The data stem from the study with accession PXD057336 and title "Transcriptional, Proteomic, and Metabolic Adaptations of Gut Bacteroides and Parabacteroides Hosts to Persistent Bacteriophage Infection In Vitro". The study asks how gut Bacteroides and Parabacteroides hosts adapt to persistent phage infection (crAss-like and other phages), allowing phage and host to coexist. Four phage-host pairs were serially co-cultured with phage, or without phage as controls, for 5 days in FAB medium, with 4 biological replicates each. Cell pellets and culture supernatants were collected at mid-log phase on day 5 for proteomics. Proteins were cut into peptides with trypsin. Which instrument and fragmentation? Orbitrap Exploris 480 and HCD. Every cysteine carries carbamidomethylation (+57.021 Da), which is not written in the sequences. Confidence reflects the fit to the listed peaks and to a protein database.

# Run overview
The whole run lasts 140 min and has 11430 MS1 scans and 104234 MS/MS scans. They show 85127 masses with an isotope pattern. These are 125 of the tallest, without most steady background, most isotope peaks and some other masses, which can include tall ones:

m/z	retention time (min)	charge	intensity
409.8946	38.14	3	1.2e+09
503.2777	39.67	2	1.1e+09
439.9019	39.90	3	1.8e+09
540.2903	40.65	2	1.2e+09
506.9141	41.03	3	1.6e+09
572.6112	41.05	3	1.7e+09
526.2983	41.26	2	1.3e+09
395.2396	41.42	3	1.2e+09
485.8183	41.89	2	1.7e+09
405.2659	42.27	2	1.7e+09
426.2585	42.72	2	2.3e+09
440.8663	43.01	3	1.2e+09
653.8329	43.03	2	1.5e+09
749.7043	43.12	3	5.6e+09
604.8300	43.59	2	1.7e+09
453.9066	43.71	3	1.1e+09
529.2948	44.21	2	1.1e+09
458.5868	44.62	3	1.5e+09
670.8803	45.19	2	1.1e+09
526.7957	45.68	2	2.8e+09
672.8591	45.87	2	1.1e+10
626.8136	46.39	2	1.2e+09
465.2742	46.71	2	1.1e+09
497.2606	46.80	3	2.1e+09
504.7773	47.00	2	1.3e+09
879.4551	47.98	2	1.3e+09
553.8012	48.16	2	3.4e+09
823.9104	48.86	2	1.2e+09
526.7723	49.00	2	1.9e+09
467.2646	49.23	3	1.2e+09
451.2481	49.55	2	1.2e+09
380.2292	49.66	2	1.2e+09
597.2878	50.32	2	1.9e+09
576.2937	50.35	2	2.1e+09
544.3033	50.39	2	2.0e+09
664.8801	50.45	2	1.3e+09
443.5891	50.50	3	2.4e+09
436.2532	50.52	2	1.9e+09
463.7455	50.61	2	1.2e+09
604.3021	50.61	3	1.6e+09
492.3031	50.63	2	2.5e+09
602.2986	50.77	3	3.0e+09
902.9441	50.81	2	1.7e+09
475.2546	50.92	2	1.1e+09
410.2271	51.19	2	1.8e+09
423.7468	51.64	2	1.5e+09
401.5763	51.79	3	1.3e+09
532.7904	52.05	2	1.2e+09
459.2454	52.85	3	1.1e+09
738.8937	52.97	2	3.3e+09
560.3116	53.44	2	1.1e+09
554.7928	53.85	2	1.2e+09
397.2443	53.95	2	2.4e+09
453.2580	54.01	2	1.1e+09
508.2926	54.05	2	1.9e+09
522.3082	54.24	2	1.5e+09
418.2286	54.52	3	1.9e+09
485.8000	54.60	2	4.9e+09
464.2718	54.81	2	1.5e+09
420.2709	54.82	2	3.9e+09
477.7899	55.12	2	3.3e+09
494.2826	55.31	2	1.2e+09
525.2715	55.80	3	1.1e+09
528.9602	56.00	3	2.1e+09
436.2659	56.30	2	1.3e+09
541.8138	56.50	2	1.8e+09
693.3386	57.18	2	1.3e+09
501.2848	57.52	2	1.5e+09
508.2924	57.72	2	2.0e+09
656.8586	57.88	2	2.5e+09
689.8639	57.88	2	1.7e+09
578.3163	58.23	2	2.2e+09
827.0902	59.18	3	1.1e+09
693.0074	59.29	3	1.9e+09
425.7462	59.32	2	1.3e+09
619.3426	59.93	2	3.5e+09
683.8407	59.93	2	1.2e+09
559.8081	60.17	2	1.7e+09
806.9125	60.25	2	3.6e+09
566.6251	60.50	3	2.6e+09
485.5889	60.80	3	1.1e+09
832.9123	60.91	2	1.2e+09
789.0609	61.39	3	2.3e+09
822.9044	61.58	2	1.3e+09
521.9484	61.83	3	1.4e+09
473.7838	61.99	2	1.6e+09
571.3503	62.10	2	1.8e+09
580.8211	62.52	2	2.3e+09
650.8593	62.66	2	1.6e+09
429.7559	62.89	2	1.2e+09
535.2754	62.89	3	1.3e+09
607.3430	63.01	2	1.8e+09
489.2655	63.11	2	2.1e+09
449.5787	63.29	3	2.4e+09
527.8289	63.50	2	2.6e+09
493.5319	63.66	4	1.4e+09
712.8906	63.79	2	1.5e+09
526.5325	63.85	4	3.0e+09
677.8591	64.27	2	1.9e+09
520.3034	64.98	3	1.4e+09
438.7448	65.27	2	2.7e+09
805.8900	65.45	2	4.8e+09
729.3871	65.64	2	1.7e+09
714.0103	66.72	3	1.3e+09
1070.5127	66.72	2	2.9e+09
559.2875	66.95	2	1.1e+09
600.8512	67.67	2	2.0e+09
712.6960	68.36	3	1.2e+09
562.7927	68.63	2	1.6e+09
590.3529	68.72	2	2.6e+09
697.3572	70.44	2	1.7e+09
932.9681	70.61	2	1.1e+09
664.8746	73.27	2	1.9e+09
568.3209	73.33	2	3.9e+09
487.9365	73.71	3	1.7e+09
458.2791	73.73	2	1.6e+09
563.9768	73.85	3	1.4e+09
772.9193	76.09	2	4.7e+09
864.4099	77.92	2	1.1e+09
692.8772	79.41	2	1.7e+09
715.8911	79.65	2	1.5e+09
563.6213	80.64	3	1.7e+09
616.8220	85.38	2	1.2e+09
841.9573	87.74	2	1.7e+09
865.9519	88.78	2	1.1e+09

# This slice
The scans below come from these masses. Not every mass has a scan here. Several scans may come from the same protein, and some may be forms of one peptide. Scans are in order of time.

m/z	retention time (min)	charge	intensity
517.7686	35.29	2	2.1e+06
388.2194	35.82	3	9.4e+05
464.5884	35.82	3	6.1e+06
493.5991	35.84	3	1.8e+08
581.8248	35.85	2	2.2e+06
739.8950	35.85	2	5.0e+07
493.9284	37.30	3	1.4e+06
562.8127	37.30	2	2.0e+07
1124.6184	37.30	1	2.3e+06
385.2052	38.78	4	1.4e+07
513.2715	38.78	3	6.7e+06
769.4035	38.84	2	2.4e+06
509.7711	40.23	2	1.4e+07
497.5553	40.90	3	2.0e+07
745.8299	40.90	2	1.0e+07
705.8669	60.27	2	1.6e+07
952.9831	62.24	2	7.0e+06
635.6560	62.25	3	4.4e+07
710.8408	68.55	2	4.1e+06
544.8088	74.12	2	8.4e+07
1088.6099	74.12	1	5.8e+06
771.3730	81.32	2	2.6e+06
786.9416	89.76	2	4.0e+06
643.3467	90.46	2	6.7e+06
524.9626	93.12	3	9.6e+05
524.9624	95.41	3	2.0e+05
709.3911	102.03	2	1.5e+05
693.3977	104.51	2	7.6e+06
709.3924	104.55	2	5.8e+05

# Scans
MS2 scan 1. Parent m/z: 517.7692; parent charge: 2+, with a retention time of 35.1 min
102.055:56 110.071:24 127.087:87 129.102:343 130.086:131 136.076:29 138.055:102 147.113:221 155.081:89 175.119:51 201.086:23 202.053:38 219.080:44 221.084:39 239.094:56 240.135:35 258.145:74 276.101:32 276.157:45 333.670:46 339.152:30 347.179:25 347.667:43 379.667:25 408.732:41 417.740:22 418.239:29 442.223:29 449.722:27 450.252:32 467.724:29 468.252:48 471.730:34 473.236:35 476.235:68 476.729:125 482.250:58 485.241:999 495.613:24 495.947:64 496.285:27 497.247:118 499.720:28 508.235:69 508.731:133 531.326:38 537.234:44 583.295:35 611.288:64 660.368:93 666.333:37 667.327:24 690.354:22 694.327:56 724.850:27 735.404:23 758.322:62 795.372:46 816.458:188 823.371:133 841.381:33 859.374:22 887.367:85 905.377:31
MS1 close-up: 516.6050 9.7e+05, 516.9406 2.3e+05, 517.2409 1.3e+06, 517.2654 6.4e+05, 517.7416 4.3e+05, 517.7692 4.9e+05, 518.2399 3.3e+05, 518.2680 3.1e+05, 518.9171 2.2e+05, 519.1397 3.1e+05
Matches: {"AM[Oxidation]GVELKDR": "good"}
Source protein: glutamate formimidoyltransferase (ftcD, A0A412Y7D9, Bacteroides intestinalis)
Peaks accounted for: 816.46 (y7); 660.37 (y5); 155.08 (b2-64); 482.25 (y8^2); 102.06 (immonium E); 175.12 (y1); 219.08 (b2); 408.73 (y7^2); 531.33 (y4); 276.10 (b3); 450.25 (y8-64^2); 418.24 (y3)

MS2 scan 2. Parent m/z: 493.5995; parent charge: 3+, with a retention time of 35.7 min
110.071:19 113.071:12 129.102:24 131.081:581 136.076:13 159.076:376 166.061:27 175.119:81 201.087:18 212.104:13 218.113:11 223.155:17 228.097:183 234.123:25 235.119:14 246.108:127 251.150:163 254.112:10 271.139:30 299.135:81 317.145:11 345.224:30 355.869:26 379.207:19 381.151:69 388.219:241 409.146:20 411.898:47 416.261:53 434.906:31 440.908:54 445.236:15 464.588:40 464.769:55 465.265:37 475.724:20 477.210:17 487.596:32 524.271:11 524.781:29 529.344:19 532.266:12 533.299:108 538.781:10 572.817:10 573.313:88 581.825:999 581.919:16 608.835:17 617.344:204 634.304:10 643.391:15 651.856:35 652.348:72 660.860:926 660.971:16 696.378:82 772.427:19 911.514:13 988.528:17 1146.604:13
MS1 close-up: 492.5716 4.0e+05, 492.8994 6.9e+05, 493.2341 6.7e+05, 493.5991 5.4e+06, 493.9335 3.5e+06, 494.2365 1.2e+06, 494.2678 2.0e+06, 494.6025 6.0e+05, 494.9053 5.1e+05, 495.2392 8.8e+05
Matches: {"SASAPHRENLAAVR": "firm"}
Source protein: glutamate formimidoyltransferase (ftcD, A0A412Y7D9, Bacteroides intestinalis)
Peaks accounted for: 581.83 (y10^2); 660.86 (y12^2); 131.08 (a2); 159.08 (b2); 617.34 (y11^2); 228.10 (b3-18); 246.11 (b3); 533.30 (y9^2); 573.31 (y10-17^2); 696.38 (y13^2); 299.14 (b4-18); 175.12 (y1); 652.35 (y12-17^2); 464.77 (y8^2); 440.91 (y12^3); 416.26 (y4); 411.90 (y11^3); 464.59 (y13^3); 651.86 (y12-18^2); 487.60 (parent-18^3); 345.22 (y3); 524.78 (y9-17^2); 475.72 (b9^2); 529.34 (y5); 772.43 (y7); 110.07 (immonium H); 608.84 (y11-17^2); 643.39 (y6); 235.12 (int. PH); 532.27 (b10^2); 218.11 (a3); 317.15 (b4); 572.82 (y10-18^2); 634.30 (int. PHREN)

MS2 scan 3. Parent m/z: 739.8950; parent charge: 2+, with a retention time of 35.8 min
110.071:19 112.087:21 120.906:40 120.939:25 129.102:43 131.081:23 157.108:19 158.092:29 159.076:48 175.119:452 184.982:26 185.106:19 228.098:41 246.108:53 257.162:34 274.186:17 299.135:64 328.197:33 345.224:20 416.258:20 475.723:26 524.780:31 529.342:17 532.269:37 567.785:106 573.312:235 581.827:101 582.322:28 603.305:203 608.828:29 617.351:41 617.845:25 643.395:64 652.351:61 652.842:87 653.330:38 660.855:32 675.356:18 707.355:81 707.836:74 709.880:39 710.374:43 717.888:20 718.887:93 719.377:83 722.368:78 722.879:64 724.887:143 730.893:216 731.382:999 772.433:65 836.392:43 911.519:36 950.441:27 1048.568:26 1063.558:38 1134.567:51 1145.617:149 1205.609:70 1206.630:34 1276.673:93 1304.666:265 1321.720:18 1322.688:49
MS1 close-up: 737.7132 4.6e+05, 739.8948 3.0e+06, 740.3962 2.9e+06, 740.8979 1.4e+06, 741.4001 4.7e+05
The same neutral mass as scan 2, at another charge and at about the same time. Shared peaks include that scan's y3, y4, y5, y6, y7, y10^2, y11^2 and y12^2.
Matches: {"SASAPHRENLAAVR": "firm"}
Source protein: glutamate formimidoyltransferase (ftcD, A0A412Y7D9, Bacteroides intestinalis)
Peaks accounted for: 731.38 (parent-17^2); 175.12 (y1); 1304.67 (b13); 573.31 (y10-17^2); 730.89 (parent-18^2); 603.31 (b12^2); 1145.62 (y10-17); 567.79 (b11^2); 581.83 (y10^2); 1276.67 (a13); 652.84 (b13^2); 707.36 (b7); 1205.61 (b12); 772.43 (y7); 299.14 (b4-18); 643.40 (y6); 652.35 (y12-17^2); 246.11 (b3); 1134.57 (b11); 159.08 (b2); 836.39 (b8); 228.10 (b3-18); 617.35 (y11^2); 532.27 (b10^2); 911.52 (y8-17); 257.16 (y2-17); 328.20 (y3-17); 660.86 (y12^2); 524.78 (y9-17^2); 158.09 (y1-17); 608.83 (y11-17^2); 950.44 (b9); 475.72 (b9^2); 1048.57 (y9-17); 131.08 (a2); 112.09 (immonium R-17); 416.26 (y4); 345.22 (y3); 110.07 (immonium H); 157.11 (y1-18); 529.34 (y5); 274.19 (y2)

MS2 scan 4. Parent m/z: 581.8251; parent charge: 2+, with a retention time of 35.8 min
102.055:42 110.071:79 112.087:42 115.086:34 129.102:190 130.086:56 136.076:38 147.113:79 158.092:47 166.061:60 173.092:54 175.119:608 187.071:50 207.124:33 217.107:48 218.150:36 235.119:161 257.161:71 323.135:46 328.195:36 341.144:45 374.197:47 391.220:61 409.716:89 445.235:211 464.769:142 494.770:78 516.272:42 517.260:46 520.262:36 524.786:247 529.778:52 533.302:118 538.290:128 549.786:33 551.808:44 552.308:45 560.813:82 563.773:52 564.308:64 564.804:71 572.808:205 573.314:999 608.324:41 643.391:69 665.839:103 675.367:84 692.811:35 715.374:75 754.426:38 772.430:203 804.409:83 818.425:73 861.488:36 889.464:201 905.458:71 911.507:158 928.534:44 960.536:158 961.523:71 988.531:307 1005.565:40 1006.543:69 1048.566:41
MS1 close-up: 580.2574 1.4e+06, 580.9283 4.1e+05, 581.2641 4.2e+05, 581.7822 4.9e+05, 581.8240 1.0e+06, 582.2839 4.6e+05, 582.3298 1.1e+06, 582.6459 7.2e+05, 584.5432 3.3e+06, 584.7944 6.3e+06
Relative to scan 3, the neutral mass is about 316.14 Da lighter. The two peak together, so the shorter may have broken off the longer in the ion source. Recurring here: that scan's y1, y6 and y7. Moved by the same mass, divided by the ion's charge: that scan's b7 to 391.22 (b3 here), b8 to 520.26 (b4 here), b10^2 to 374.20 (b6^2 here), b11 to 818.43 (b7 here), b11^2 to 409.72 (b7^2 here).
Matches: {"PHRENLAAVR": "firm"}
Source protein: glutamate formimidoyltransferase (ftcD, A0A412Y7D9, Bacteroides intestinalis)
Peaks accounted for: 573.31 (parent-17^2); 175.12 (y1); 988.53 (b9); 524.79 (y9-17^2); 445.24 (b8^2); 772.43 (y7); 889.46 (b8); 235.12 (b2); 911.51 (y8-17); 960.54 (a9); 464.77 (y8^2); 533.30 (y9^2); 409.72 (b7^2); 110.07 (immonium H); 494.77 (b9^2); 818.43 (b7); 257.16 (y2-17); 643.39 (y6); 391.22 (b3); 217.11 (b2-18); 374.20 (b6^2); 158.09 (y1-17); 928.53 (y8); 102.06 (immonium E); 112.09 (immonium R-17); 1048.57 (y9-17); 754.43 (y7-18); 520.26 (b4); 328.20 (y3-17); 207.12 (a2)

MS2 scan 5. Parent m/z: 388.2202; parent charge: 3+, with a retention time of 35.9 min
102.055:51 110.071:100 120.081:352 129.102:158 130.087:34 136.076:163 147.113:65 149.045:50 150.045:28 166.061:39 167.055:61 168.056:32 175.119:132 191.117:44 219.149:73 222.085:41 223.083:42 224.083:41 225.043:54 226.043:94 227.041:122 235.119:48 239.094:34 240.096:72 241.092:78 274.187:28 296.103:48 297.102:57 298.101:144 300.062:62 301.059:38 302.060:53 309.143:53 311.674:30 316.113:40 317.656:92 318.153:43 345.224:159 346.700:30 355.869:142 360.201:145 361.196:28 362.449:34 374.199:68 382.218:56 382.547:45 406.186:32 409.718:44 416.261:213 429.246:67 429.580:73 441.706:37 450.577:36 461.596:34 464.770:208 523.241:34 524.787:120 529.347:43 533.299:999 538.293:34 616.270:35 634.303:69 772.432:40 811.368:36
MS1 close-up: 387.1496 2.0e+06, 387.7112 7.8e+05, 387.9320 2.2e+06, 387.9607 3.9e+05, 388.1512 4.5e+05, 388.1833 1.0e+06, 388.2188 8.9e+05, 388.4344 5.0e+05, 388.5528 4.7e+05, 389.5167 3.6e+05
Same neutral mass as scan 4, at another charge and at about the same time. The peaks in common include scan 4's b2, b6^2, b7^2, y1, y7, y8^2 and y9^2.
Matches: {"PHRENLAAVR": "firm"}
Source protein: glutamate formimidoyltransferase (ftcD, A0A412Y7D9, Bacteroides intestinalis)
Peaks accounted for: 533.30 (y9^2); 416.26 (y4); 464.77 (y8^2); 345.22 (y3); 355.87 (y9^3); 175.12 (y1); 524.79 (y9-17^2); 110.07 (immonium H); 317.66 (b5^2); 634.30 (b5); 374.20 (b6^2); 382.22 (parent-18^3); 309.14 (b5-17^2); 102.06 (immonium E); 235.12 (b2); 382.55 (parent-17^3); 409.72 (b7^2); 529.35 (y5); 772.43 (y7); 274.19 (y2)

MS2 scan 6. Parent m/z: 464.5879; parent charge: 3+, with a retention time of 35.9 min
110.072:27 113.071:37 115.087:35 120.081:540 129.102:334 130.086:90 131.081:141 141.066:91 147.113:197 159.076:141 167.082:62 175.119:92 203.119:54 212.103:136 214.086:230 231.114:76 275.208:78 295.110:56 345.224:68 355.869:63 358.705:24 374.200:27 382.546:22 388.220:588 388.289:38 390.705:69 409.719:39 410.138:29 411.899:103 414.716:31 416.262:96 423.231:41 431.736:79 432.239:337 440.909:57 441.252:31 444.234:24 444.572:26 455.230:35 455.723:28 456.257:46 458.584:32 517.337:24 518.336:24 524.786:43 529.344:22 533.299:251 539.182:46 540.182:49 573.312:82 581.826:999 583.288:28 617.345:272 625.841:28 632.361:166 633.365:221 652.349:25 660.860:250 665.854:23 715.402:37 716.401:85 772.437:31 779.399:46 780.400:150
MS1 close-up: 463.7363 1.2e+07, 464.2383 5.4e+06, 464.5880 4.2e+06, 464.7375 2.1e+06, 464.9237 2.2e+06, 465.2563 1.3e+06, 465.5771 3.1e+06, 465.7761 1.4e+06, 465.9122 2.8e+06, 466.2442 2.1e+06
Against scan 3, the neutral mass is about 87.03 Da lighter. The two peak together, so the shorter may have broken off the longer in the ion source. The peaks in common include that scan's y1, y3, y4, y5, y7, y10^2, y11^2 and y12^2. Shifted by that mass: that scan's b3 to 159.08 (b2 here).
Matches: {"ASAPHRENLAAVR": "firm"}
Source protein: glutamate formimidoyltransferase (ftcD, A0A412Y7D9, Bacteroides intestinalis)
Peaks accounted for: 581.83 (y10^2); 388.22 (y10^3); 617.35 (y11^2); 533.30 (y9^2); 660.86 (y12^2); 159.08 (b2); 131.08 (a2); 212.10 (b3-18); 411.90 (y11^3); 416.26 (y4); 175.12 (y1); 141.07 (b2-18); 573.31 (y10-17^2); 345.22 (y3); 440.91 (y12^3); 456.26 (y8-17^2); 524.79 (y9-17^2); 458.58 (parent-18^3); 772.44 (y7); 110.07 (immonium H); 652.35 (y12-17^2); 529.34 (y5)

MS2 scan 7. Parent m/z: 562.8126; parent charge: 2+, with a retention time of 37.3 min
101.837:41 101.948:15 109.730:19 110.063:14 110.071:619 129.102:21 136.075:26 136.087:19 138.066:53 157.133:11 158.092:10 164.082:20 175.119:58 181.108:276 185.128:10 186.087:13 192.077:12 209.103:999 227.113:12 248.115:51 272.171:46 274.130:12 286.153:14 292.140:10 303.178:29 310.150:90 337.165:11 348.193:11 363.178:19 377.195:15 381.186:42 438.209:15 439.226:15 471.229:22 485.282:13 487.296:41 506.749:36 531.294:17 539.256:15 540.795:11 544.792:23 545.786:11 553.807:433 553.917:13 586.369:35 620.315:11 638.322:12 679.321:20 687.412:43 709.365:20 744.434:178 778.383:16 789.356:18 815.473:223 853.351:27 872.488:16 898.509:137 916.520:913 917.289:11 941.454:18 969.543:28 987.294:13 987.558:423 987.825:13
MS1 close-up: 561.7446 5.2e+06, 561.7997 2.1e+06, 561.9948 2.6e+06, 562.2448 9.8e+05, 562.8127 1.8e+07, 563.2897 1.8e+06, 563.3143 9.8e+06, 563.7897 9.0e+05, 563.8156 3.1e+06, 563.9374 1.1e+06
Matches: {"HATAGTVAIGAR": "firm"}
Source protein: glutamate formimidoyltransferase (ftcD, A0A412Y7D9, Bacteroides intestinalis)
Peaks accounted for: 209.10 (b2); 916.52 (y10); 110.07 (immonium H); 553.81 (parent-18^2); 987.56 (y11); 181.11 (a2); 815.47 (y9); 744.43 (y8); 898.51 (y10-18); 310.15 (b3); 175.12 (y1); 687.41 (y7); 381.19 (b4); 487.30 (y5); 586.37 (y6); 303.18 (y3); 969.54 (y11-18); 709.37 (b8); 363.18 (b4-18); 438.21 (b5); 539.26 (b6); 286.15 (y3-17); 485.28 (y11-18^2); 638.32 (b7); 620.32 (b7-18); 158.09 (y1-17); 292.14 (b3-18)
Likely interfering peptide: IAYVNKM[Oxidation]DR, 2+, precursor 563.29. Ions: 185.13 (b2); 348.19 (b3); 679.32 (y5); 778.38 (y6); 941.45 (y7)

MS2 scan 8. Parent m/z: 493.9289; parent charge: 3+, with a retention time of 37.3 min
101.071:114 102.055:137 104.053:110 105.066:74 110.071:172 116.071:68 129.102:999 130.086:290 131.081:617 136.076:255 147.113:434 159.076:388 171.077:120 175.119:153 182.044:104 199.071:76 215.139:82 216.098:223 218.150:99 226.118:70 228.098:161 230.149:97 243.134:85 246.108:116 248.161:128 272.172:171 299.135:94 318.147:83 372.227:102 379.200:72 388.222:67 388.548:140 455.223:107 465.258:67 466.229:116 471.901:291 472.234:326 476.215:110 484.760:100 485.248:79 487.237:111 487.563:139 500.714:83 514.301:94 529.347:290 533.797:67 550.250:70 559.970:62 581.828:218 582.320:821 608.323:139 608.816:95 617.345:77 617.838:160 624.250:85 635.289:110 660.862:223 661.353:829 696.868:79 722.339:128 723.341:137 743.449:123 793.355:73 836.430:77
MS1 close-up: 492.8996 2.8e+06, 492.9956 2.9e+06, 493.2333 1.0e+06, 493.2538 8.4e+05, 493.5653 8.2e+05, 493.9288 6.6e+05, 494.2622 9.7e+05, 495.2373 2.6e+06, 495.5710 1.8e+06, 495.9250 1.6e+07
Compared with scan 2, the neutral mass is about 0.99 Da heavier. Recurring here: that scan's b2, b3, y1 and y5. Shifted by that mass, divided by the ion's charge: that scan's b9^2 to 476.22, y8^2 to 465.26, y9^2 to 533.80, y10^2 to 582.32, y11^2 to 617.84.
Matches: {"SASAPHREN[Deamidated]LAAVR": "good"}
Source protein: glutamate formimidoyltransferase (ftcD, A0A412Y7D9, Bacteroides intestinalis)
Peaks accounted for: 661.35 (y12^2); 582.32 (y10^2); 131.08 (a2); 159.08 (b2); 529.35 (y5); 110.07 (immonium H); 228.10 (b3-18); 617.84 (y11^2); 175.12 (y1); 102.06 (immonium E); 246.11 (b3); 476.22 (b9^2); 635.29 (int. PHREN[Deamidated]); 299.14 (b4-18); 696.87 (y13^2); 465.26 (y8^2); 533.80 (y9^2)

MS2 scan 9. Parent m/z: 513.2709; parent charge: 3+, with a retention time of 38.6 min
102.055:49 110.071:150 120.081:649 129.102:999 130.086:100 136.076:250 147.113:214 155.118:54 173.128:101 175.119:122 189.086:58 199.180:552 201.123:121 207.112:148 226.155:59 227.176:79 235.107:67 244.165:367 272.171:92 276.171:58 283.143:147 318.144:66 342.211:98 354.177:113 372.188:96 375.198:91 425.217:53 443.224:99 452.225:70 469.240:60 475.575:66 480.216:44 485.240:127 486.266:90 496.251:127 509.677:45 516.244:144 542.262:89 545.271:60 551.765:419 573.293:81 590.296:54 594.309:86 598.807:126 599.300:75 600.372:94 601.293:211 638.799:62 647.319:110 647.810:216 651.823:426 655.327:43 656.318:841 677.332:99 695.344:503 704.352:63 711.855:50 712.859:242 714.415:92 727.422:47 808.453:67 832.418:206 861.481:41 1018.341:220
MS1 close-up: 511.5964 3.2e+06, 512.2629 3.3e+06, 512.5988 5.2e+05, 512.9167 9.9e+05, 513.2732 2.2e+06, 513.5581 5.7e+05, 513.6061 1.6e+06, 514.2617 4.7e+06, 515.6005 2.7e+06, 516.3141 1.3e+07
Matches: {"LIDLNHHTGQHPR": "firm"}
Source protein: glutamate formimidoyltransferase (ftcD, A0A412Y7D9, Bacteroides intestinalis)
Peaks accounted for: 656.32 (y11^2); 199.18 (a2); 712.86 (y12^2); 647.81 (y11-17^2); 832.42 (y7); 110.07 (immonium H); 485.24 (y8^2); 598.81 (y10^2); 175.12 (y1); 647.32 (y11-18^2); 272.17 (y2); 542.26 (y9^2); 594.31 (y5); 227.18 (b2); 475.58 (y12^3); 704.35 (y12-17^2); 590.30 (y10-17^2); 480.22 (int. DLNH)

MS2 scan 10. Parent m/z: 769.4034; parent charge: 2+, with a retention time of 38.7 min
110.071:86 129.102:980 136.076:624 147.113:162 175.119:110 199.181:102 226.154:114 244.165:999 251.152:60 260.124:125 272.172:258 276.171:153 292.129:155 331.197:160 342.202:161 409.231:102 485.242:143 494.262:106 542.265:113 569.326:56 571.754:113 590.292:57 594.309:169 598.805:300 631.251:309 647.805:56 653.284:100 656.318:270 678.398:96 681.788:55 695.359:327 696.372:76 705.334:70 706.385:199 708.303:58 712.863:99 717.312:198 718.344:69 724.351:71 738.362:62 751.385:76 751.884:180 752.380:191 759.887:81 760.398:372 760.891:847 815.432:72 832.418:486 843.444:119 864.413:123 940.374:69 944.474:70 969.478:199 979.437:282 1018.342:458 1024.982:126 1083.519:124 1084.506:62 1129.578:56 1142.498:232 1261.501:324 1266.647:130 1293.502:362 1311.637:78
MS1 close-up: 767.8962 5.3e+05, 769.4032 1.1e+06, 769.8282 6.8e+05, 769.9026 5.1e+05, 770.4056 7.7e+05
Same neutral mass as scan 9, at another charge and at about the same time. The peaks in common include scan 9's y2, y5, y7, y8^2, y9^2, y10^2, y11^2 and y12^2.
Matches: {"LIDLNHHTGQHPR": "firm"}
Source protein: glutamate formimidoyltransferase (ftcD, A0A412Y7D9, Bacteroides intestinalis)
Peaks accounted for: 760.89 (parent-17^2); 832.42 (y7); 760.40 (parent-18^2); 695.36 (y6); 598.81 (y10^2); 656.32 (y11^2); 272.17 (y2); 969.48 (y8); 706.39 (b6); 594.31 (y5); 342.20 (b3); 485.24 (y8^2); 1083.52 (y9); 843.44 (b7); 542.27 (y9^2); 175.12 (y1); 199.18 (a2); 409.23 (y3); 712.86 (y12^2); 678.40 (a6); 110.07 (immonium H); 1311.64 (y11); 590.29 (y10-17^2); 569.33 (b5); 1129.58 (b10); 647.81 (y11-17^2)

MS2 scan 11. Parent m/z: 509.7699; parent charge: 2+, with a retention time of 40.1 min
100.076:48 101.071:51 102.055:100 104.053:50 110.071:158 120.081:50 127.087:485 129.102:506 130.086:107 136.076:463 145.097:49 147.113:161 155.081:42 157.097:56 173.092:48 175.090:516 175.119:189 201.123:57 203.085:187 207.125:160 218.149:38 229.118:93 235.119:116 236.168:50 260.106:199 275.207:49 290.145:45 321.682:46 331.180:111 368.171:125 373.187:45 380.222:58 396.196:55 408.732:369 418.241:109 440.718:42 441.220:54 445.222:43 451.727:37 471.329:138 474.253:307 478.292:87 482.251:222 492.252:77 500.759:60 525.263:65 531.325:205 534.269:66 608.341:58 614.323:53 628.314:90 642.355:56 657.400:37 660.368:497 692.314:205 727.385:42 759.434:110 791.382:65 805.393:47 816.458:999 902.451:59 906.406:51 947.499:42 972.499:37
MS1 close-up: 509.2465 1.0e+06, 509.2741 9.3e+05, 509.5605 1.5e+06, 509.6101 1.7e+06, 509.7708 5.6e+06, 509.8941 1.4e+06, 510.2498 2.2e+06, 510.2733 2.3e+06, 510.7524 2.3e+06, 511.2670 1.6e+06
Compared with scan 1, the neutral mass is about 16.00 Da lighter. The peaks in common include scan 1's y1, y3, y4, y5, y7 and y7^2. Shifted by that mass, divided by the ion's charge: scan 1's b2 to 203.09, b3 to 260.11, y8^2 to 474.25.
Matches: {"AMGVELKDR": "firm"}
Source protein: glutamate formimidoyltransferase (ftcD, A0A412Y7D9, Bacteroides intestinalis)
Peaks accounted for: 816.46 (y7); 175.09 (a2); 129.10 (int. GV-28); 660.37 (y5); 408.73 (y7^2); 474.25 (y8^2); 531.33 (y4); 260.11 (b3); 175.12 (y1); 203.09 (b2); 759.43 (y6); 418.24 (y3); 102.06 (immonium E); 229.12 (int. VE); 380.22 (y6^2); 201.12 (int. VE-28); 642.36 (y5-18); 157.10 (int. GV); 104.05 (immonium M); 321.68 (y5-18^2); 290.15 (y2); 947.50 (y8)

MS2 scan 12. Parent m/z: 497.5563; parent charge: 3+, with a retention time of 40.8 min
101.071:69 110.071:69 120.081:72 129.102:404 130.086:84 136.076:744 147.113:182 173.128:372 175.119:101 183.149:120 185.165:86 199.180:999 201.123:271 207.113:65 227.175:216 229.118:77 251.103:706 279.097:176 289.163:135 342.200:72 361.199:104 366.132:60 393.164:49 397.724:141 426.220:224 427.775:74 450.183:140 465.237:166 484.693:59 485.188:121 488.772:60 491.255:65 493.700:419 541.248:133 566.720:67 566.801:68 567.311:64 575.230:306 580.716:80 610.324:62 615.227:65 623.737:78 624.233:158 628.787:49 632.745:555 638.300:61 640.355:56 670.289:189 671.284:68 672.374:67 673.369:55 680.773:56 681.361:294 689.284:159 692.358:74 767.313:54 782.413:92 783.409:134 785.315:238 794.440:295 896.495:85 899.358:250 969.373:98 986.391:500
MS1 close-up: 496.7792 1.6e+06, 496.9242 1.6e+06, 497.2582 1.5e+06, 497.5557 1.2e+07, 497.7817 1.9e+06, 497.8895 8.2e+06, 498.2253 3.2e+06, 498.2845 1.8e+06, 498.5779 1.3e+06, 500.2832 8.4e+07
Matches: {"LLDYSNDEDHNR": "firm"}
Source protein: glutamate formimidoyltransferase (ftcD, A0A412Y7D9, Bacteroides intestinalis)
Peaks accounted for: 199.18 (a2); 136.08 (immonium Y); 251.10 (int. YS); 632.75 (y10^2); 986.39 (y8); 493.70 (y8^2); 575.23 (y9^2); 201.12 (int. LD-28); 899.36 (y7); 785.32 (y6); 426.22 (y3); 227.18 (b2); 670.29 (y5); 279.10 (int. DY); 689.28 (y11^2); 624.23 (y10-17^2); 450.18 (y7^2); 289.16 (y2); 541.25 (y4); 485.19 (y8-17^2); 175.12 (y1); 969.37 (y8-17); 623.74 (y10-18^2); 229.12 (int. LD); 342.20 (b3); 110.07 (immonium H); 566.72 (y9-17^2); 366.13 (int. DYS); 484.69 (y8-18^2); 680.77 (y11-17^2); 767.31 (y6-18); 393.16 (y6^2)

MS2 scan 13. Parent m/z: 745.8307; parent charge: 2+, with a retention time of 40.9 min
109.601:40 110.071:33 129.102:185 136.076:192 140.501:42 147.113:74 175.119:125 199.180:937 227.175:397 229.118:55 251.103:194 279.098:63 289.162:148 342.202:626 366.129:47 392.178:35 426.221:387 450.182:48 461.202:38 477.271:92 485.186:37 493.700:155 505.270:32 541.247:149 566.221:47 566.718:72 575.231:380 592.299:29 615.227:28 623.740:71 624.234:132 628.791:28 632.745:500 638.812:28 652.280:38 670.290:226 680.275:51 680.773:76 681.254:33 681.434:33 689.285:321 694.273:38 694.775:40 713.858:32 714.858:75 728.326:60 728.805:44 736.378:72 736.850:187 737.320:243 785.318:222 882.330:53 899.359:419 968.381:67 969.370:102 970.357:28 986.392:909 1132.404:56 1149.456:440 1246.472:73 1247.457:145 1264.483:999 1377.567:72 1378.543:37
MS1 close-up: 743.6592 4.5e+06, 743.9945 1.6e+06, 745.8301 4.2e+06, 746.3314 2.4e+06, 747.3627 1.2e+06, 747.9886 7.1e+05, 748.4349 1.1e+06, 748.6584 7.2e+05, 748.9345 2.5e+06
Same neutral mass as scan 12, at another charge and at about the same time. Recurring here: scan 12's y6, y7, y7^2, y8, y8^2, y9^2, y10^2 and y11^2.
Matches: {"LLDYSNDEDHNR": "firm"}
Source protein: glutamate formimidoyltransferase (ftcD, A0A412Y7D9, Bacteroides intestinalis)
Peaks accounted for: 1264.48 (y10); 199.18 (a2); 986.39 (y8); 342.20 (b3); 632.75 (y10^2); 1149.46 (y9); 899.36 (y7); 227.18 (b2); 426.22 (y3); 575.23 (y9^2); 689.29 (y11^2); 737.32 (parent-17^2); 670.29 (y5); 785.32 (y6); 251.10 (int. YS); 136.08 (immonium Y); 493.70 (y8^2); 541.25 (y4); 289.16 (y2); 1247.46 (y10-17); 624.23 (y10-17^2); 175.12 (y1); 969.37 (y8-17); 477.27 (a4); 680.77 (y11-17^2); 1246.47 (y10-18); 1377.57 (y11); 566.72 (y9-17^2); 623.74 (y10-18^2); 968.38 (y8-18); 279.10 (int. DY); 229.12 (int. LD); 882.33 (y7-17); 680.28 (y11-18^2); 450.18 (y7^2); 366.13 (int. DYS); 566.22 (y9-18^2); 652.28 (y5-18); 485.19 (y8-17^2); 392.18 (int. LDY); 110.07 (immonium H); 505.27 (b4); 592.30 (b5)

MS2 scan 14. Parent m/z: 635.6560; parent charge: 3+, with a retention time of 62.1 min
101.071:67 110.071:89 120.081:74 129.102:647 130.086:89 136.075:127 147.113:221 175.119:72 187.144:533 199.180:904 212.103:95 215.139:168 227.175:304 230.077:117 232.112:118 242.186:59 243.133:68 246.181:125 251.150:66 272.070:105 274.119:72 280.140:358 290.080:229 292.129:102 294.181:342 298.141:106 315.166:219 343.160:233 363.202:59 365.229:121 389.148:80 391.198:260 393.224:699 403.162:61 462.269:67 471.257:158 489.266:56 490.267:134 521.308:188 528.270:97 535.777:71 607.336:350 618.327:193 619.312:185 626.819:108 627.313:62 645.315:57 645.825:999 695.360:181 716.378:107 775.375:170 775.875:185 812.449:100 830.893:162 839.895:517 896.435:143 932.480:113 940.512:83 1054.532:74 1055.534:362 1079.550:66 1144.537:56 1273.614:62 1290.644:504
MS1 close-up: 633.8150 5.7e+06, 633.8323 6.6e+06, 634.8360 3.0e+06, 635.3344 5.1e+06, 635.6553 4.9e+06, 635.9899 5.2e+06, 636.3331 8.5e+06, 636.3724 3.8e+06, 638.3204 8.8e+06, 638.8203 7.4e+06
Matches: {"IIECVPNFSEGRDLQK": "firm"}
Source protein: glutamate formimidoyltransferase (ftcD, A0A412Y7D9, Bacteroides intestinalis)
Peaks accounted for: 645.83 (y11^2); 199.18 (a2); 129.10 (y1-18); 839.90 (y14^2); 1290.64 (y11); 227.18 (b2); 147.11 (y1); 775.88 (y13^2+i); 695.36 (y12^2); 775.38 (y13^2); 830.89 (y14-18^2); 896.44 (y15^2); 932.48 (y8); 130.09 (y1-17); 389.15 (int. ECV); 120.08 (immonium F); 101.07 (immonium Q); 1079.55 (y9); 1273.61 (y11-17); 403.16 (int. IEC)

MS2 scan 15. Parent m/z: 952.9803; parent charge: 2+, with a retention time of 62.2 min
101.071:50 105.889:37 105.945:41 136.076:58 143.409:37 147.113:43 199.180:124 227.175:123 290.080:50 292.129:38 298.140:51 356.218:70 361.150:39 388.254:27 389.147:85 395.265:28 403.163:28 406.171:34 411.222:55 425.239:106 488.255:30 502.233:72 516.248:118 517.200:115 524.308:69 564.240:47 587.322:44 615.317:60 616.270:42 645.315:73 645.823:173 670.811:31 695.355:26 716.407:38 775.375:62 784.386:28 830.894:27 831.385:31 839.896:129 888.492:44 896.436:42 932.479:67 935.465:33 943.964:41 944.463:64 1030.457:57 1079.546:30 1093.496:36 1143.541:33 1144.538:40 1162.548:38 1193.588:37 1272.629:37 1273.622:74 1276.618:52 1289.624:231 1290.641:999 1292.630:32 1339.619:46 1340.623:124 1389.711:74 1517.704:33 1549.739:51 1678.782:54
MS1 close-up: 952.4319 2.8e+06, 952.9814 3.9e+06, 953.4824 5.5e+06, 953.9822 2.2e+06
Same neutral mass as scan 14, at another charge and at about the same time. The peaks in common include that scan's y8, y9, y11, y11^2, y12^2, y13^2, y14^2 and y15^2.
Matches: {"IIECVPNFSEGRDLQK": "firm"}
Source protein: glutamate formimidoyltransferase (ftcD, A0A412Y7D9, Bacteroides intestinalis)
Peaks accounted for: 1290.64 (y11); 645.82 (y11^2); 839.90 (y14^2); 199.18 (a2); 227.18 (b2); 516.25 (b4); 389.15 (int. ECV); 1273.62 (y11-17); 1389.71 (y12); 502.23 (int. IECV); 356.22 (b3); 932.48 (y8); 944.46 (parent-17^2); 775.38 (y13^2); 615.32 (b5); 1678.78 (y14); 1549.74 (y13); 290.08 (int. EC); 101.07 (immonium Q); 587.32 (a5); 147.11 (y1); 896.44 (y15^2); 716.41 (y6); 1272.63 (y11-18); 1193.59 (y10); 1517.70 (b13); 831.39 (y14-17^2); 1079.55 (y9); 488.26 (a4); 403.16 (int. IEC); 388.25 (y3); 830.89 (y14-18^2); 695.36 (y12^2)

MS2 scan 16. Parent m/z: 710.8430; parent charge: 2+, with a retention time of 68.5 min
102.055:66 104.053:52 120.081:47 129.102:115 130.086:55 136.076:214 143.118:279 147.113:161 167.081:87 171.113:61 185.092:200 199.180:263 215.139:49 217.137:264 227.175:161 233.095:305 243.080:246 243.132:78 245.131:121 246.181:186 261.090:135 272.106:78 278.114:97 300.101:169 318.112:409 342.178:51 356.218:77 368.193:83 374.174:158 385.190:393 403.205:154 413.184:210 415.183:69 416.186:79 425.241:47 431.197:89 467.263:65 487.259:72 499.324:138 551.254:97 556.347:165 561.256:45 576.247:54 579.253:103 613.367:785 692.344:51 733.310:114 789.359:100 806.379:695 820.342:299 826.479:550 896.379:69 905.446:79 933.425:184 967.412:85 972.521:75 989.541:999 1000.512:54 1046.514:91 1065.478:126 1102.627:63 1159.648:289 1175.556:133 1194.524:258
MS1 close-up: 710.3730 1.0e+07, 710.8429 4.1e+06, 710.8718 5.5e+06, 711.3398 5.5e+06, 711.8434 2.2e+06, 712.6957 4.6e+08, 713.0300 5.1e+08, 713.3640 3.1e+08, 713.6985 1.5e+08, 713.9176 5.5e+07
Compared with scan 15, the neutral mass is about 484.27 Da lighter. Recurring here: scan 15's b2 and b3. Shifted by that mass: scan 15's y11 to 806.38 (y7 here), y12 to 905.45 (y8 here), y13 to 1065.48 (y9 here), y14 to 1194.52 (y10 here).
Matches: {"IIECVPNFSEGR": "fair", "MIELLSGDEEQR via the M+1 peak": "speculative"}
Source protein: glutamate formimidoyltransferase (ftcD, A0A412Y7D9, Bacteroides intestinalis), if the peptide is right
Peaks accounted for (top candidate): 806.38 (y7); 199.18 (a2); 1194.52 (y10); 227.18 (b2); 1065.48 (y9); 789.36 (y7-17); 905.45 (y8); 356.22 (b3); 102.06 (immonium E); 120.08 (immonium F)
Likely interfering peptide: EMGIYNVGGPGVVK, 2+, precursor 710.37. Ions: 147.11 (y1); 246.18 (y2); 261.09 (b2); 318.11 (b3); 431.20 (b4); 499.32 (y5); 556.35 (y6); 613.37 (y7); 826.48 (y9); 989.54 (y10); 1102.63 (y11); 1159.65 (y12)

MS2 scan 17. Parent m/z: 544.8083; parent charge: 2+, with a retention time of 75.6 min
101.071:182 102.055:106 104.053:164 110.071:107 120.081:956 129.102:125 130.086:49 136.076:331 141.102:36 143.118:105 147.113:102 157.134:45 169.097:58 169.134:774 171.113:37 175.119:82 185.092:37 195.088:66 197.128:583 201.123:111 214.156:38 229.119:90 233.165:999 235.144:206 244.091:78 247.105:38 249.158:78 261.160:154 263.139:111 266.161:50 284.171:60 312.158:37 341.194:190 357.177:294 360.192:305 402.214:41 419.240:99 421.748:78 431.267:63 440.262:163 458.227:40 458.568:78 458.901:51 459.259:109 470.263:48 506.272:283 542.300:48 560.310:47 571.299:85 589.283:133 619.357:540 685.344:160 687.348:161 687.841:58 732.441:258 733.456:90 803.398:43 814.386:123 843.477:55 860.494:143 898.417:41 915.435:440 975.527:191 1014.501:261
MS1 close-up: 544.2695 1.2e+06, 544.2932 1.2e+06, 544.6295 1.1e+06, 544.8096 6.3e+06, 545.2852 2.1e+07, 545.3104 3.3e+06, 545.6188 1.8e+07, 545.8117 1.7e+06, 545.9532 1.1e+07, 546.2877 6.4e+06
Matches: {"IDQIISPFR": "firm"}
Source protein: glutamate formimidoyltransferase (ftcD, A0A412Y7D9, Bacteroides intestinalis)
Peaks accounted for: 120.08 (immonium F); 619.36 (y5); 357.18 (b3); 506.27 (y4); 732.44 (y6); 975.53 (y8); 101.07 (immonium Q); 860.49 (y7); 201.12 (a2); 419.24 (y3); 229.12 (b2); 175.12 (y1); 421.75 (y7-18^2); 843.48 (y7-17); 470.26 (b4); 402.21 (y3-17)
Likely interfering peptide: FIPVYVTENMVGHK, 3+, precursor 545.29. Ions: 147.11 (y1); 261.16 (b2); 284.17 (y2); 341.19 (y3); 440.26 (y4); 571.30 (y5); 685.34 (y6); 814.39 (y7); 915.44 (y8); 1014.50 (y9)

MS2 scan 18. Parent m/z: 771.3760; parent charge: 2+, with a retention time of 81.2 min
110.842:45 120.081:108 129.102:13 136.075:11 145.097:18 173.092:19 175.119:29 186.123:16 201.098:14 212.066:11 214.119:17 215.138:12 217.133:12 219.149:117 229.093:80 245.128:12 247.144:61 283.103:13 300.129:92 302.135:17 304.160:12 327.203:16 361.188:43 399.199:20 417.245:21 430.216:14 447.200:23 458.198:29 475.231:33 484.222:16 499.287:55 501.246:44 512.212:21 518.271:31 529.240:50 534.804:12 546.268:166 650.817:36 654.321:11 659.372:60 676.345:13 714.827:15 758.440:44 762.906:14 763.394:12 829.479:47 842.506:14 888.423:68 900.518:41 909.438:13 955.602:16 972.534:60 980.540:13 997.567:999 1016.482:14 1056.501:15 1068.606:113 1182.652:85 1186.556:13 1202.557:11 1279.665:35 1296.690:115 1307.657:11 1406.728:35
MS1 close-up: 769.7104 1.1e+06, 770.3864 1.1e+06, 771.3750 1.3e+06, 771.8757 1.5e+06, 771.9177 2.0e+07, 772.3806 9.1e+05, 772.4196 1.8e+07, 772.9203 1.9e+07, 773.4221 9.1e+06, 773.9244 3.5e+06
Matches: {"LPEWQPDFGPAER": "fair"}
Source protein: glutamate formimidoyltransferase (ftcD, A0A412Y7D9, Bacteroides intestinalis), if the peptide is right
Peaks accounted for: 120.08 (immonium F); 888.42 (y8); 175.12 (y1); 714.83 (y12^2); 1016.48 (y9); 676.35 (y6); 304.16 (y2); 1202.56 (y10); 654.32 (b5)
Likely interfering peptide: FVNNAPAAVLELER, 2+, precursor 771.92. Ions: 247.14 (b2); 361.19 (b3); 417.25 (y3); 475.23 (b4); 546.27 (b5); 659.37 (y5); 758.44 (y6); 829.48 (y7); 900.52 (y8); 997.57 (y9); 1068.61 (y10); 1182.65 (y11); 1296.69 (y12)

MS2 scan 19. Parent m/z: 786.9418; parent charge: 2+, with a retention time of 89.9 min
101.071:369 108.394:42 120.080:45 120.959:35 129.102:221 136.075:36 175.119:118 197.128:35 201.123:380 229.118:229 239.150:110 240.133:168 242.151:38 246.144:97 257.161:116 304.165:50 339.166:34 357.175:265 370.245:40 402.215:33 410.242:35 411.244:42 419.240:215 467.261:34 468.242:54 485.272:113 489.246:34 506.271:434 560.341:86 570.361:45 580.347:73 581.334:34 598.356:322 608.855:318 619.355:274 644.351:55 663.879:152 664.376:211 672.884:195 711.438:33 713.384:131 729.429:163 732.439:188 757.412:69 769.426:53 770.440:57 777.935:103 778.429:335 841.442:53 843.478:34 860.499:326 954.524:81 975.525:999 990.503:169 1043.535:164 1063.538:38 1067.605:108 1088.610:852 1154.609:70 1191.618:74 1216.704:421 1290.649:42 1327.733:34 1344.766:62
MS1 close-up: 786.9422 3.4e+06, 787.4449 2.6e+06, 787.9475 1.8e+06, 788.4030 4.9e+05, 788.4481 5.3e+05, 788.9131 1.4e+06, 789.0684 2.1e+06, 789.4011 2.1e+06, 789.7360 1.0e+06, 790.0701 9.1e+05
Compared with scan 17, the neutral mass is about 484.27 Da heavier. Recurring here: that scan's y1, y3, y4, y5, y6, y7 and y8. Shifted by that mass: scan 17's b2 to 713.38 (b6 here), b3 to 841.44 (b7 here), b4 to 954.52 (b8 here).
Matches: {"DLQKIDQIISPFR": "firm"}
Source protein: glutamate formimidoyltransferase (ftcD, A0A412Y7D9, Bacteroides intestinalis)
Peaks accounted for: 975.53 (y8); 1088.61 (y9); 506.27 (y4); 1216.70 (y10); 201.12 (a2); 101.07 (immonium Q); 778.43 (parent-17^2); 860.50 (y7); 598.36 (b5); 608.86 (y10^2); 619.36 (y5); 357.18 (b3); 229.12 (b2); 419.24 (y3); 664.38 (y11-17^2); 672.88 (y11^2); 732.44 (y6); 729.43 (y12^2); 663.88 (y11-18^2); 713.38 (b6); 175.12 (y1); 257.16 (int. QK); 485.27 (b4); 1067.61 (b9); 777.94 (parent-18^2); 954.52 (b8); 580.35 (b5-18); 1344.77 (y11); 468.24 (b4-17); 841.44 (b7); 120.08 (immonium F); 570.36 (a5); 370.25 (int. LQK); 242.15 (int. LQ); 1327.73 (y11-17); 339.17 (b3-18); 489.25 (y4-17); 843.48 (y7-17); 581.33 (b5-17); 467.26 (b4-18); 402.22 (y3-17)

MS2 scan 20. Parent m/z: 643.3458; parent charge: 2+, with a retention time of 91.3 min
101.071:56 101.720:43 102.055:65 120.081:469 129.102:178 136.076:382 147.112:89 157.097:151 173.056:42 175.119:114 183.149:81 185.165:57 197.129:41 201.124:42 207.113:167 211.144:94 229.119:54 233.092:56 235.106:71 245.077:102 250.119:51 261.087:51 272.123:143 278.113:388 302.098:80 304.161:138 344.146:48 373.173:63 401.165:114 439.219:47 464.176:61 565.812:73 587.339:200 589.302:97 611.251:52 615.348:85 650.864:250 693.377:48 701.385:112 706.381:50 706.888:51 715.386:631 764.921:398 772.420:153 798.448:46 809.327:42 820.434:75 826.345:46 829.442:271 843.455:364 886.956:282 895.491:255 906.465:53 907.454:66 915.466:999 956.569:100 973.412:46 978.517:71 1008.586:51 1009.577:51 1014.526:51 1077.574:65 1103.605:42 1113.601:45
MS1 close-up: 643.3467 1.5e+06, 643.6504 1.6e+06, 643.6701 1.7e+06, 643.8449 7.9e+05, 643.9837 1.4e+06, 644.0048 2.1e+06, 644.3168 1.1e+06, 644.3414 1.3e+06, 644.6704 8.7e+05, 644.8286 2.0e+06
Matches: {"YNLPVFLYEK": "firm"}
Source protein: glutamate formimidoyltransferase (ftcD, A0A412Y7D9, Bacteroides intestinalis)
Peaks accounted for: 120.08 (immonium F); 278.11 (b2); 136.08 (immonium Y); 895.49 (y7); 129.10 (y1-18); 147.11 (y1); 102.06 (immonium E); 250.12 (a2); 261.09 (b2-17); 1008.59 (y8); 439.22 (y3); 798.45 (y6)
Likely interfering peptide: AYNDFSQFIAANPTLEK, 3+, precursor 643.65. Ions: 235.11 (b2); 464.18 (b4); 587.34 (y5); 611.25 (b5); 701.39 (y6); 772.42 (y7); 843.46 (y8); 973.41 (b8); 1103.61 (y10)

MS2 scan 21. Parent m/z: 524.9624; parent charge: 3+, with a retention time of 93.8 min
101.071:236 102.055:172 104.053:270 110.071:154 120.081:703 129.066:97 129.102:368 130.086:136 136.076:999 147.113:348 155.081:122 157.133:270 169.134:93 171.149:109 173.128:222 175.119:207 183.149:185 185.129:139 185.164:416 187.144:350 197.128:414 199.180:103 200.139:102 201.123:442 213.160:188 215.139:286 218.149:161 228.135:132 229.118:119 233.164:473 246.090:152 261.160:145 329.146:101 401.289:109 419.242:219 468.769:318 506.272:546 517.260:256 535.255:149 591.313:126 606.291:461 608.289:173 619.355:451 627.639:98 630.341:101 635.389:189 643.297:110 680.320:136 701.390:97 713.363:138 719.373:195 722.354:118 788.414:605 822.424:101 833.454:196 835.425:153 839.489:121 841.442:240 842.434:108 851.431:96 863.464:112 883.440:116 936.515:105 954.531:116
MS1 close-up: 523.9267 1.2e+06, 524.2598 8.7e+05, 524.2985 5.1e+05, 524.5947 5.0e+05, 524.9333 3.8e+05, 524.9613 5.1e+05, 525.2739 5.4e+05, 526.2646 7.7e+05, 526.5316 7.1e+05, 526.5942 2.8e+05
The same neutral mass as scan 19, in a different charge state, but 4 min later. The peaks in common include that scan's b2, b7, b8, y1, y3, y4 and y5.
Matches: {"DLQKIDQIISPFR": "firm"}
Source protein: glutamate formimidoyltransferase (ftcD, A0A412Y7D9, Bacteroides intestinalis)
Peaks accounted for: 120.08 (immonium F); 506.27 (y4); 619.36 (y5); 201.12 (a2); 841.44 (b7); 101.07 (immonium Q); 419.24 (y3); 175.12 (y1); 229.12 (b2); 954.53 (b8); 936.52 (b8-18)

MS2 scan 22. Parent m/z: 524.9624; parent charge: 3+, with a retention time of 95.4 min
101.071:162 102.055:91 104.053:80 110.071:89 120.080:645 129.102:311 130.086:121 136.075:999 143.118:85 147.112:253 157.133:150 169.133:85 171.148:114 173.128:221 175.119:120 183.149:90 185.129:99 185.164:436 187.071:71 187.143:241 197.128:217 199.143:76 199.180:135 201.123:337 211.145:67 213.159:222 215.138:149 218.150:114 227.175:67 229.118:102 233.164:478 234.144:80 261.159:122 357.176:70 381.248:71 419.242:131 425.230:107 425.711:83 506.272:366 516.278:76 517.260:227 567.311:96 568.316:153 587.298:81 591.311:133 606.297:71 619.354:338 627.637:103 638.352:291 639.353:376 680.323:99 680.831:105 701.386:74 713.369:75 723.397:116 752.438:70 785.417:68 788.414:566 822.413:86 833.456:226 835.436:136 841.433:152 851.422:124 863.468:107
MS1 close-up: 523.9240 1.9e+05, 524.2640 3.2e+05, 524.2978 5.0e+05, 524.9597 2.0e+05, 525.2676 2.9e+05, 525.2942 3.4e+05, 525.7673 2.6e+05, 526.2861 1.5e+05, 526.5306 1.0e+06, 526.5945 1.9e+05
The same precursor as scan 21, but 2 min later. Recurring here: that scan's b2, b7, y1, y3, y4 and y5.
Matches: {"DLQKIDQIISPFR": "firm"}
Source protein: glutamate formimidoyltransferase (ftcD, A0A412Y7D9, Bacteroides intestinalis)
Peaks accounted for: 120.08 (immonium F); 506.27 (y4); 619.35 (y5); 201.12 (a2); 101.07 (immonium Q); 841.43 (b7); 419.24 (y3); 175.12 (y1); 229.12 (b2); 357.18 (b3)

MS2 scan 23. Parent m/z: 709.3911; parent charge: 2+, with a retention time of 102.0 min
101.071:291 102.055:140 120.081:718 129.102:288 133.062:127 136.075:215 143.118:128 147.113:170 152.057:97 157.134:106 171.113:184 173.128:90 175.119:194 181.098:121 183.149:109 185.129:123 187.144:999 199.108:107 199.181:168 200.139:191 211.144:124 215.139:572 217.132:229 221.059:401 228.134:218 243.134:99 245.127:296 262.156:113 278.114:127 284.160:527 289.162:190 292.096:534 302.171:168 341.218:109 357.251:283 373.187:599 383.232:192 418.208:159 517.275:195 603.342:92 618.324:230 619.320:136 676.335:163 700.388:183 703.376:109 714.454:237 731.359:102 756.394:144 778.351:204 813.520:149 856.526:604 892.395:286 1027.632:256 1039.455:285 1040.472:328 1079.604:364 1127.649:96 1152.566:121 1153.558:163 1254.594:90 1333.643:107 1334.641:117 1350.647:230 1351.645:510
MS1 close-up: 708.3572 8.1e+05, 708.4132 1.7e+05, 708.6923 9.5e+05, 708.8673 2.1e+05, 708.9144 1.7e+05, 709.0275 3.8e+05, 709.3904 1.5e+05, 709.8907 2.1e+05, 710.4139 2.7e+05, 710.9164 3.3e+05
Matches: {"M[Dioxidation]GAVDVVPFIPIK": "fair"}
Source protein: glutamate formimidoyltransferase (ftcD, A0A412Y7D9, Bacteroides intestinalis), if the peptide is right
Peaks accounted for: 120.08 (immonium F); 292.10 (b3); 221.06 (b2); 129.10 (y1-18); 357.25 (y3); 1027.63 (y9); 714.45 (y6); 700.39 (parent-18^2); 147.11 (y1); 813.52 (y7)

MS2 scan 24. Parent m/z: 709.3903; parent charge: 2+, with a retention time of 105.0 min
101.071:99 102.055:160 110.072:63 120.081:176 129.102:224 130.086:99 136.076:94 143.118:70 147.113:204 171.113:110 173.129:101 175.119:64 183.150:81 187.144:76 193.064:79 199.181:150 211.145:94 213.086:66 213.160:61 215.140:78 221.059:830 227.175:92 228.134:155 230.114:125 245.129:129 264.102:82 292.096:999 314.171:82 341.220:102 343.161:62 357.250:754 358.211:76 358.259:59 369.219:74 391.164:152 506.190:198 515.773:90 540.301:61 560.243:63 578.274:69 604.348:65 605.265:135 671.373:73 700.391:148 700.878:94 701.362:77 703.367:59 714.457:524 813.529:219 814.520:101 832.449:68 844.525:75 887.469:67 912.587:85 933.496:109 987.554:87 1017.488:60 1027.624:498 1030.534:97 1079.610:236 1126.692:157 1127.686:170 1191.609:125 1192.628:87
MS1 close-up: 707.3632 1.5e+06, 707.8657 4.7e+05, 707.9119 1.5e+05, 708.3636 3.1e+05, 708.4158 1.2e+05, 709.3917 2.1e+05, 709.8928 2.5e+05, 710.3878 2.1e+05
Matches: {"M[Dioxidation]GAVDVVPFIPIK": "good"}
Source protein: glutamate formimidoyltransferase (ftcD, A0A412Y7D9, Bacteroides intestinalis)
Peaks accounted for: 292.10 (b3); 221.06 (b2); 357.25 (y3); 714.46 (y6); 1027.62 (y9); 129.10 (y1-18); 813.53 (y7); 147.11 (y1); 506.19 (b5); 120.08 (immonium F); 1127.69 (y10+i); 1126.69 (y10); 228.13 (int. GAV); 391.16 (b4); 700.39 (parent-18^2); 605.27 (b6); 245.13 (int. PF); 171.11 (int. AV); 130.09 (y1-17); 211.15 (int. IP); 700.88 (parent-17^2); 912.59 (y8); 264.10 (a3); 314.17 (int. VDV); 183.15 (int. IP-28); 193.06 (a2); 358.21 (int. PFI); 143.12 (int. AV-28); 343.16 (int. GAVD)

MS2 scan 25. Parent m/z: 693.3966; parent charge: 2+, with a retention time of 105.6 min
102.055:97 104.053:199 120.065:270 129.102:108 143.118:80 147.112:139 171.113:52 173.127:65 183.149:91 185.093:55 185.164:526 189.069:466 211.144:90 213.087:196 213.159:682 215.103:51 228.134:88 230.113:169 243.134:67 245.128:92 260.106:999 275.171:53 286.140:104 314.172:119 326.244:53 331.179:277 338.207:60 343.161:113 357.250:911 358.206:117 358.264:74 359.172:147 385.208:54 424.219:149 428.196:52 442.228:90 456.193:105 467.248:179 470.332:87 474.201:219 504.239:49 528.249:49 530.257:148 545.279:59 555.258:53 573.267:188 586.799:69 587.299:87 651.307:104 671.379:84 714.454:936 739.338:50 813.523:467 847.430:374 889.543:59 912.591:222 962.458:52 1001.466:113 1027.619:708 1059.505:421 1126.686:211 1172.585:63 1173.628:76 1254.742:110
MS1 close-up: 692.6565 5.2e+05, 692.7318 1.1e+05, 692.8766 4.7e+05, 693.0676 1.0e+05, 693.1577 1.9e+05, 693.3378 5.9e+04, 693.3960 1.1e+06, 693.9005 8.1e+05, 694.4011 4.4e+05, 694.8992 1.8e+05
Compared with scan 24, this peptide measures about 31.99 Da lighter. The peaks in common include that scan's y1, y3, y6, y7, y8, y9 and y10. Moved by the same mass: scan 24's b2 to 189.07, b3 to 260.11, b4 to 359.17, b5 to 474.20, b6 to 573.27.
Matches: {"MGAVDVVPFIPIK": "firm"}
Source protein: glutamate formimidoyltransferase (ftcD, A0A412Y7D9, Bacteroides intestinalis)
Peaks accounted for: 260.11 (b3); 714.45 (y6); 357.25 (y3); 1027.62 (y9); 813.52 (y7); 189.07 (b2); 331.18 (a4); 912.59 (y8); 474.20 (b5); 1126.69 (y10); 104.05 (immonium M); 573.27 (b6); 359.17 (b4); 147.11 (y1); 314.17 (int. VDV); 343.16 (int. GAVD); 1254.74 (y12); 129.10 (y1-18); 456.19 (b5-18); 286.14 (int. AVD); 245.13 (int. PF); 183.15 (int. IP-28); 211.14 (int. IP); 228.13 (int. GAV); 470.33 (y4); 143.12 (int. AV-28); 385.21 (int. AVDV); 555.26 (b6-18); 171.11 (int. AV); 215.10 (int. VD)

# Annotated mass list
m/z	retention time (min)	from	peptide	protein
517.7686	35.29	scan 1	AM[Oxidation]GVELKDR	ftcD
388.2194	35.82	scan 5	PHRENLAAVR	ftcD
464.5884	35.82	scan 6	ASAPHRENLAAVR	ftcD
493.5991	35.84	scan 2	SASAPHRENLAAVR	ftcD
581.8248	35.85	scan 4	PHRENLAAVR	ftcD
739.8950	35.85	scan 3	SASAPHRENLAAVR	ftcD
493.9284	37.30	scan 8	SASAPHREN[Deamidated]LAAVR	ftcD
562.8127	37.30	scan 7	HATAGTVAIGAR	ftcD
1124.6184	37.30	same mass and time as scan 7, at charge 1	HATAGTVAIGAR	ftcD
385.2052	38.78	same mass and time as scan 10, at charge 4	LIDLNHHTGQHPR	ftcD
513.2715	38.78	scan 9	LIDLNHHTGQHPR	ftcD
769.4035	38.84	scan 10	LIDLNHHTGQHPR	ftcD
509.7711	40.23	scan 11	AMGVELKDR	ftcD
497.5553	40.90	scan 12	LLDYSNDEDHNR	ftcD
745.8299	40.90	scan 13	LLDYSNDEDHNR	ftcD
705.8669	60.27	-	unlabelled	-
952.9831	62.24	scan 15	IIECVPNFSEGRDLQK	ftcD
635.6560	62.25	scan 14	IIECVPNFSEGRDLQK	ftcD
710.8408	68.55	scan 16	IIECVPNFSEGR (uncertain)	ftcD, if the peptide is right
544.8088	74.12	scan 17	IDQIISPFR	ftcD
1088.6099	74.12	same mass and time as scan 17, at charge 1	IDQIISPFR	ftcD
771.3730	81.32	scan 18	LPEWQPDFGPAER (uncertain)	ftcD, if the peptide is right
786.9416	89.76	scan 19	DLQKIDQIISPFR	ftcD
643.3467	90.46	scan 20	YNLPVFLYEK	ftcD
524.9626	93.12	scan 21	DLQKIDQIISPFR	ftcD
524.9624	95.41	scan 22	DLQKIDQIISPFR	ftcD
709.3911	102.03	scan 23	M[Dioxidation]GAVDVVPFIPIK (uncertain)	ftcD, if the peptide is right
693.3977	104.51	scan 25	MGAVDVVPFIPIK	ftcD
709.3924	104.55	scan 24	M[Dioxidation]GAVDVVPFIPIK	ftcD

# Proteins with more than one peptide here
- Scans 1, 2, 3, 4, 5, 6, 7, 8, 9, 10, 11, 12, 13, 14, 15, 17, 19, 20, 21, 22, 24 and 25: 12 peptides of glutamate formimidoyltransferase (ftcD, A0A412Y7D9, Bacteroides intestinalis). These scans cover residues 4-28, 35-46, 72-97, 119-142, 168-179 and 216-224 of its 299 residues. Scans 16, 18 and 23 may belong here too.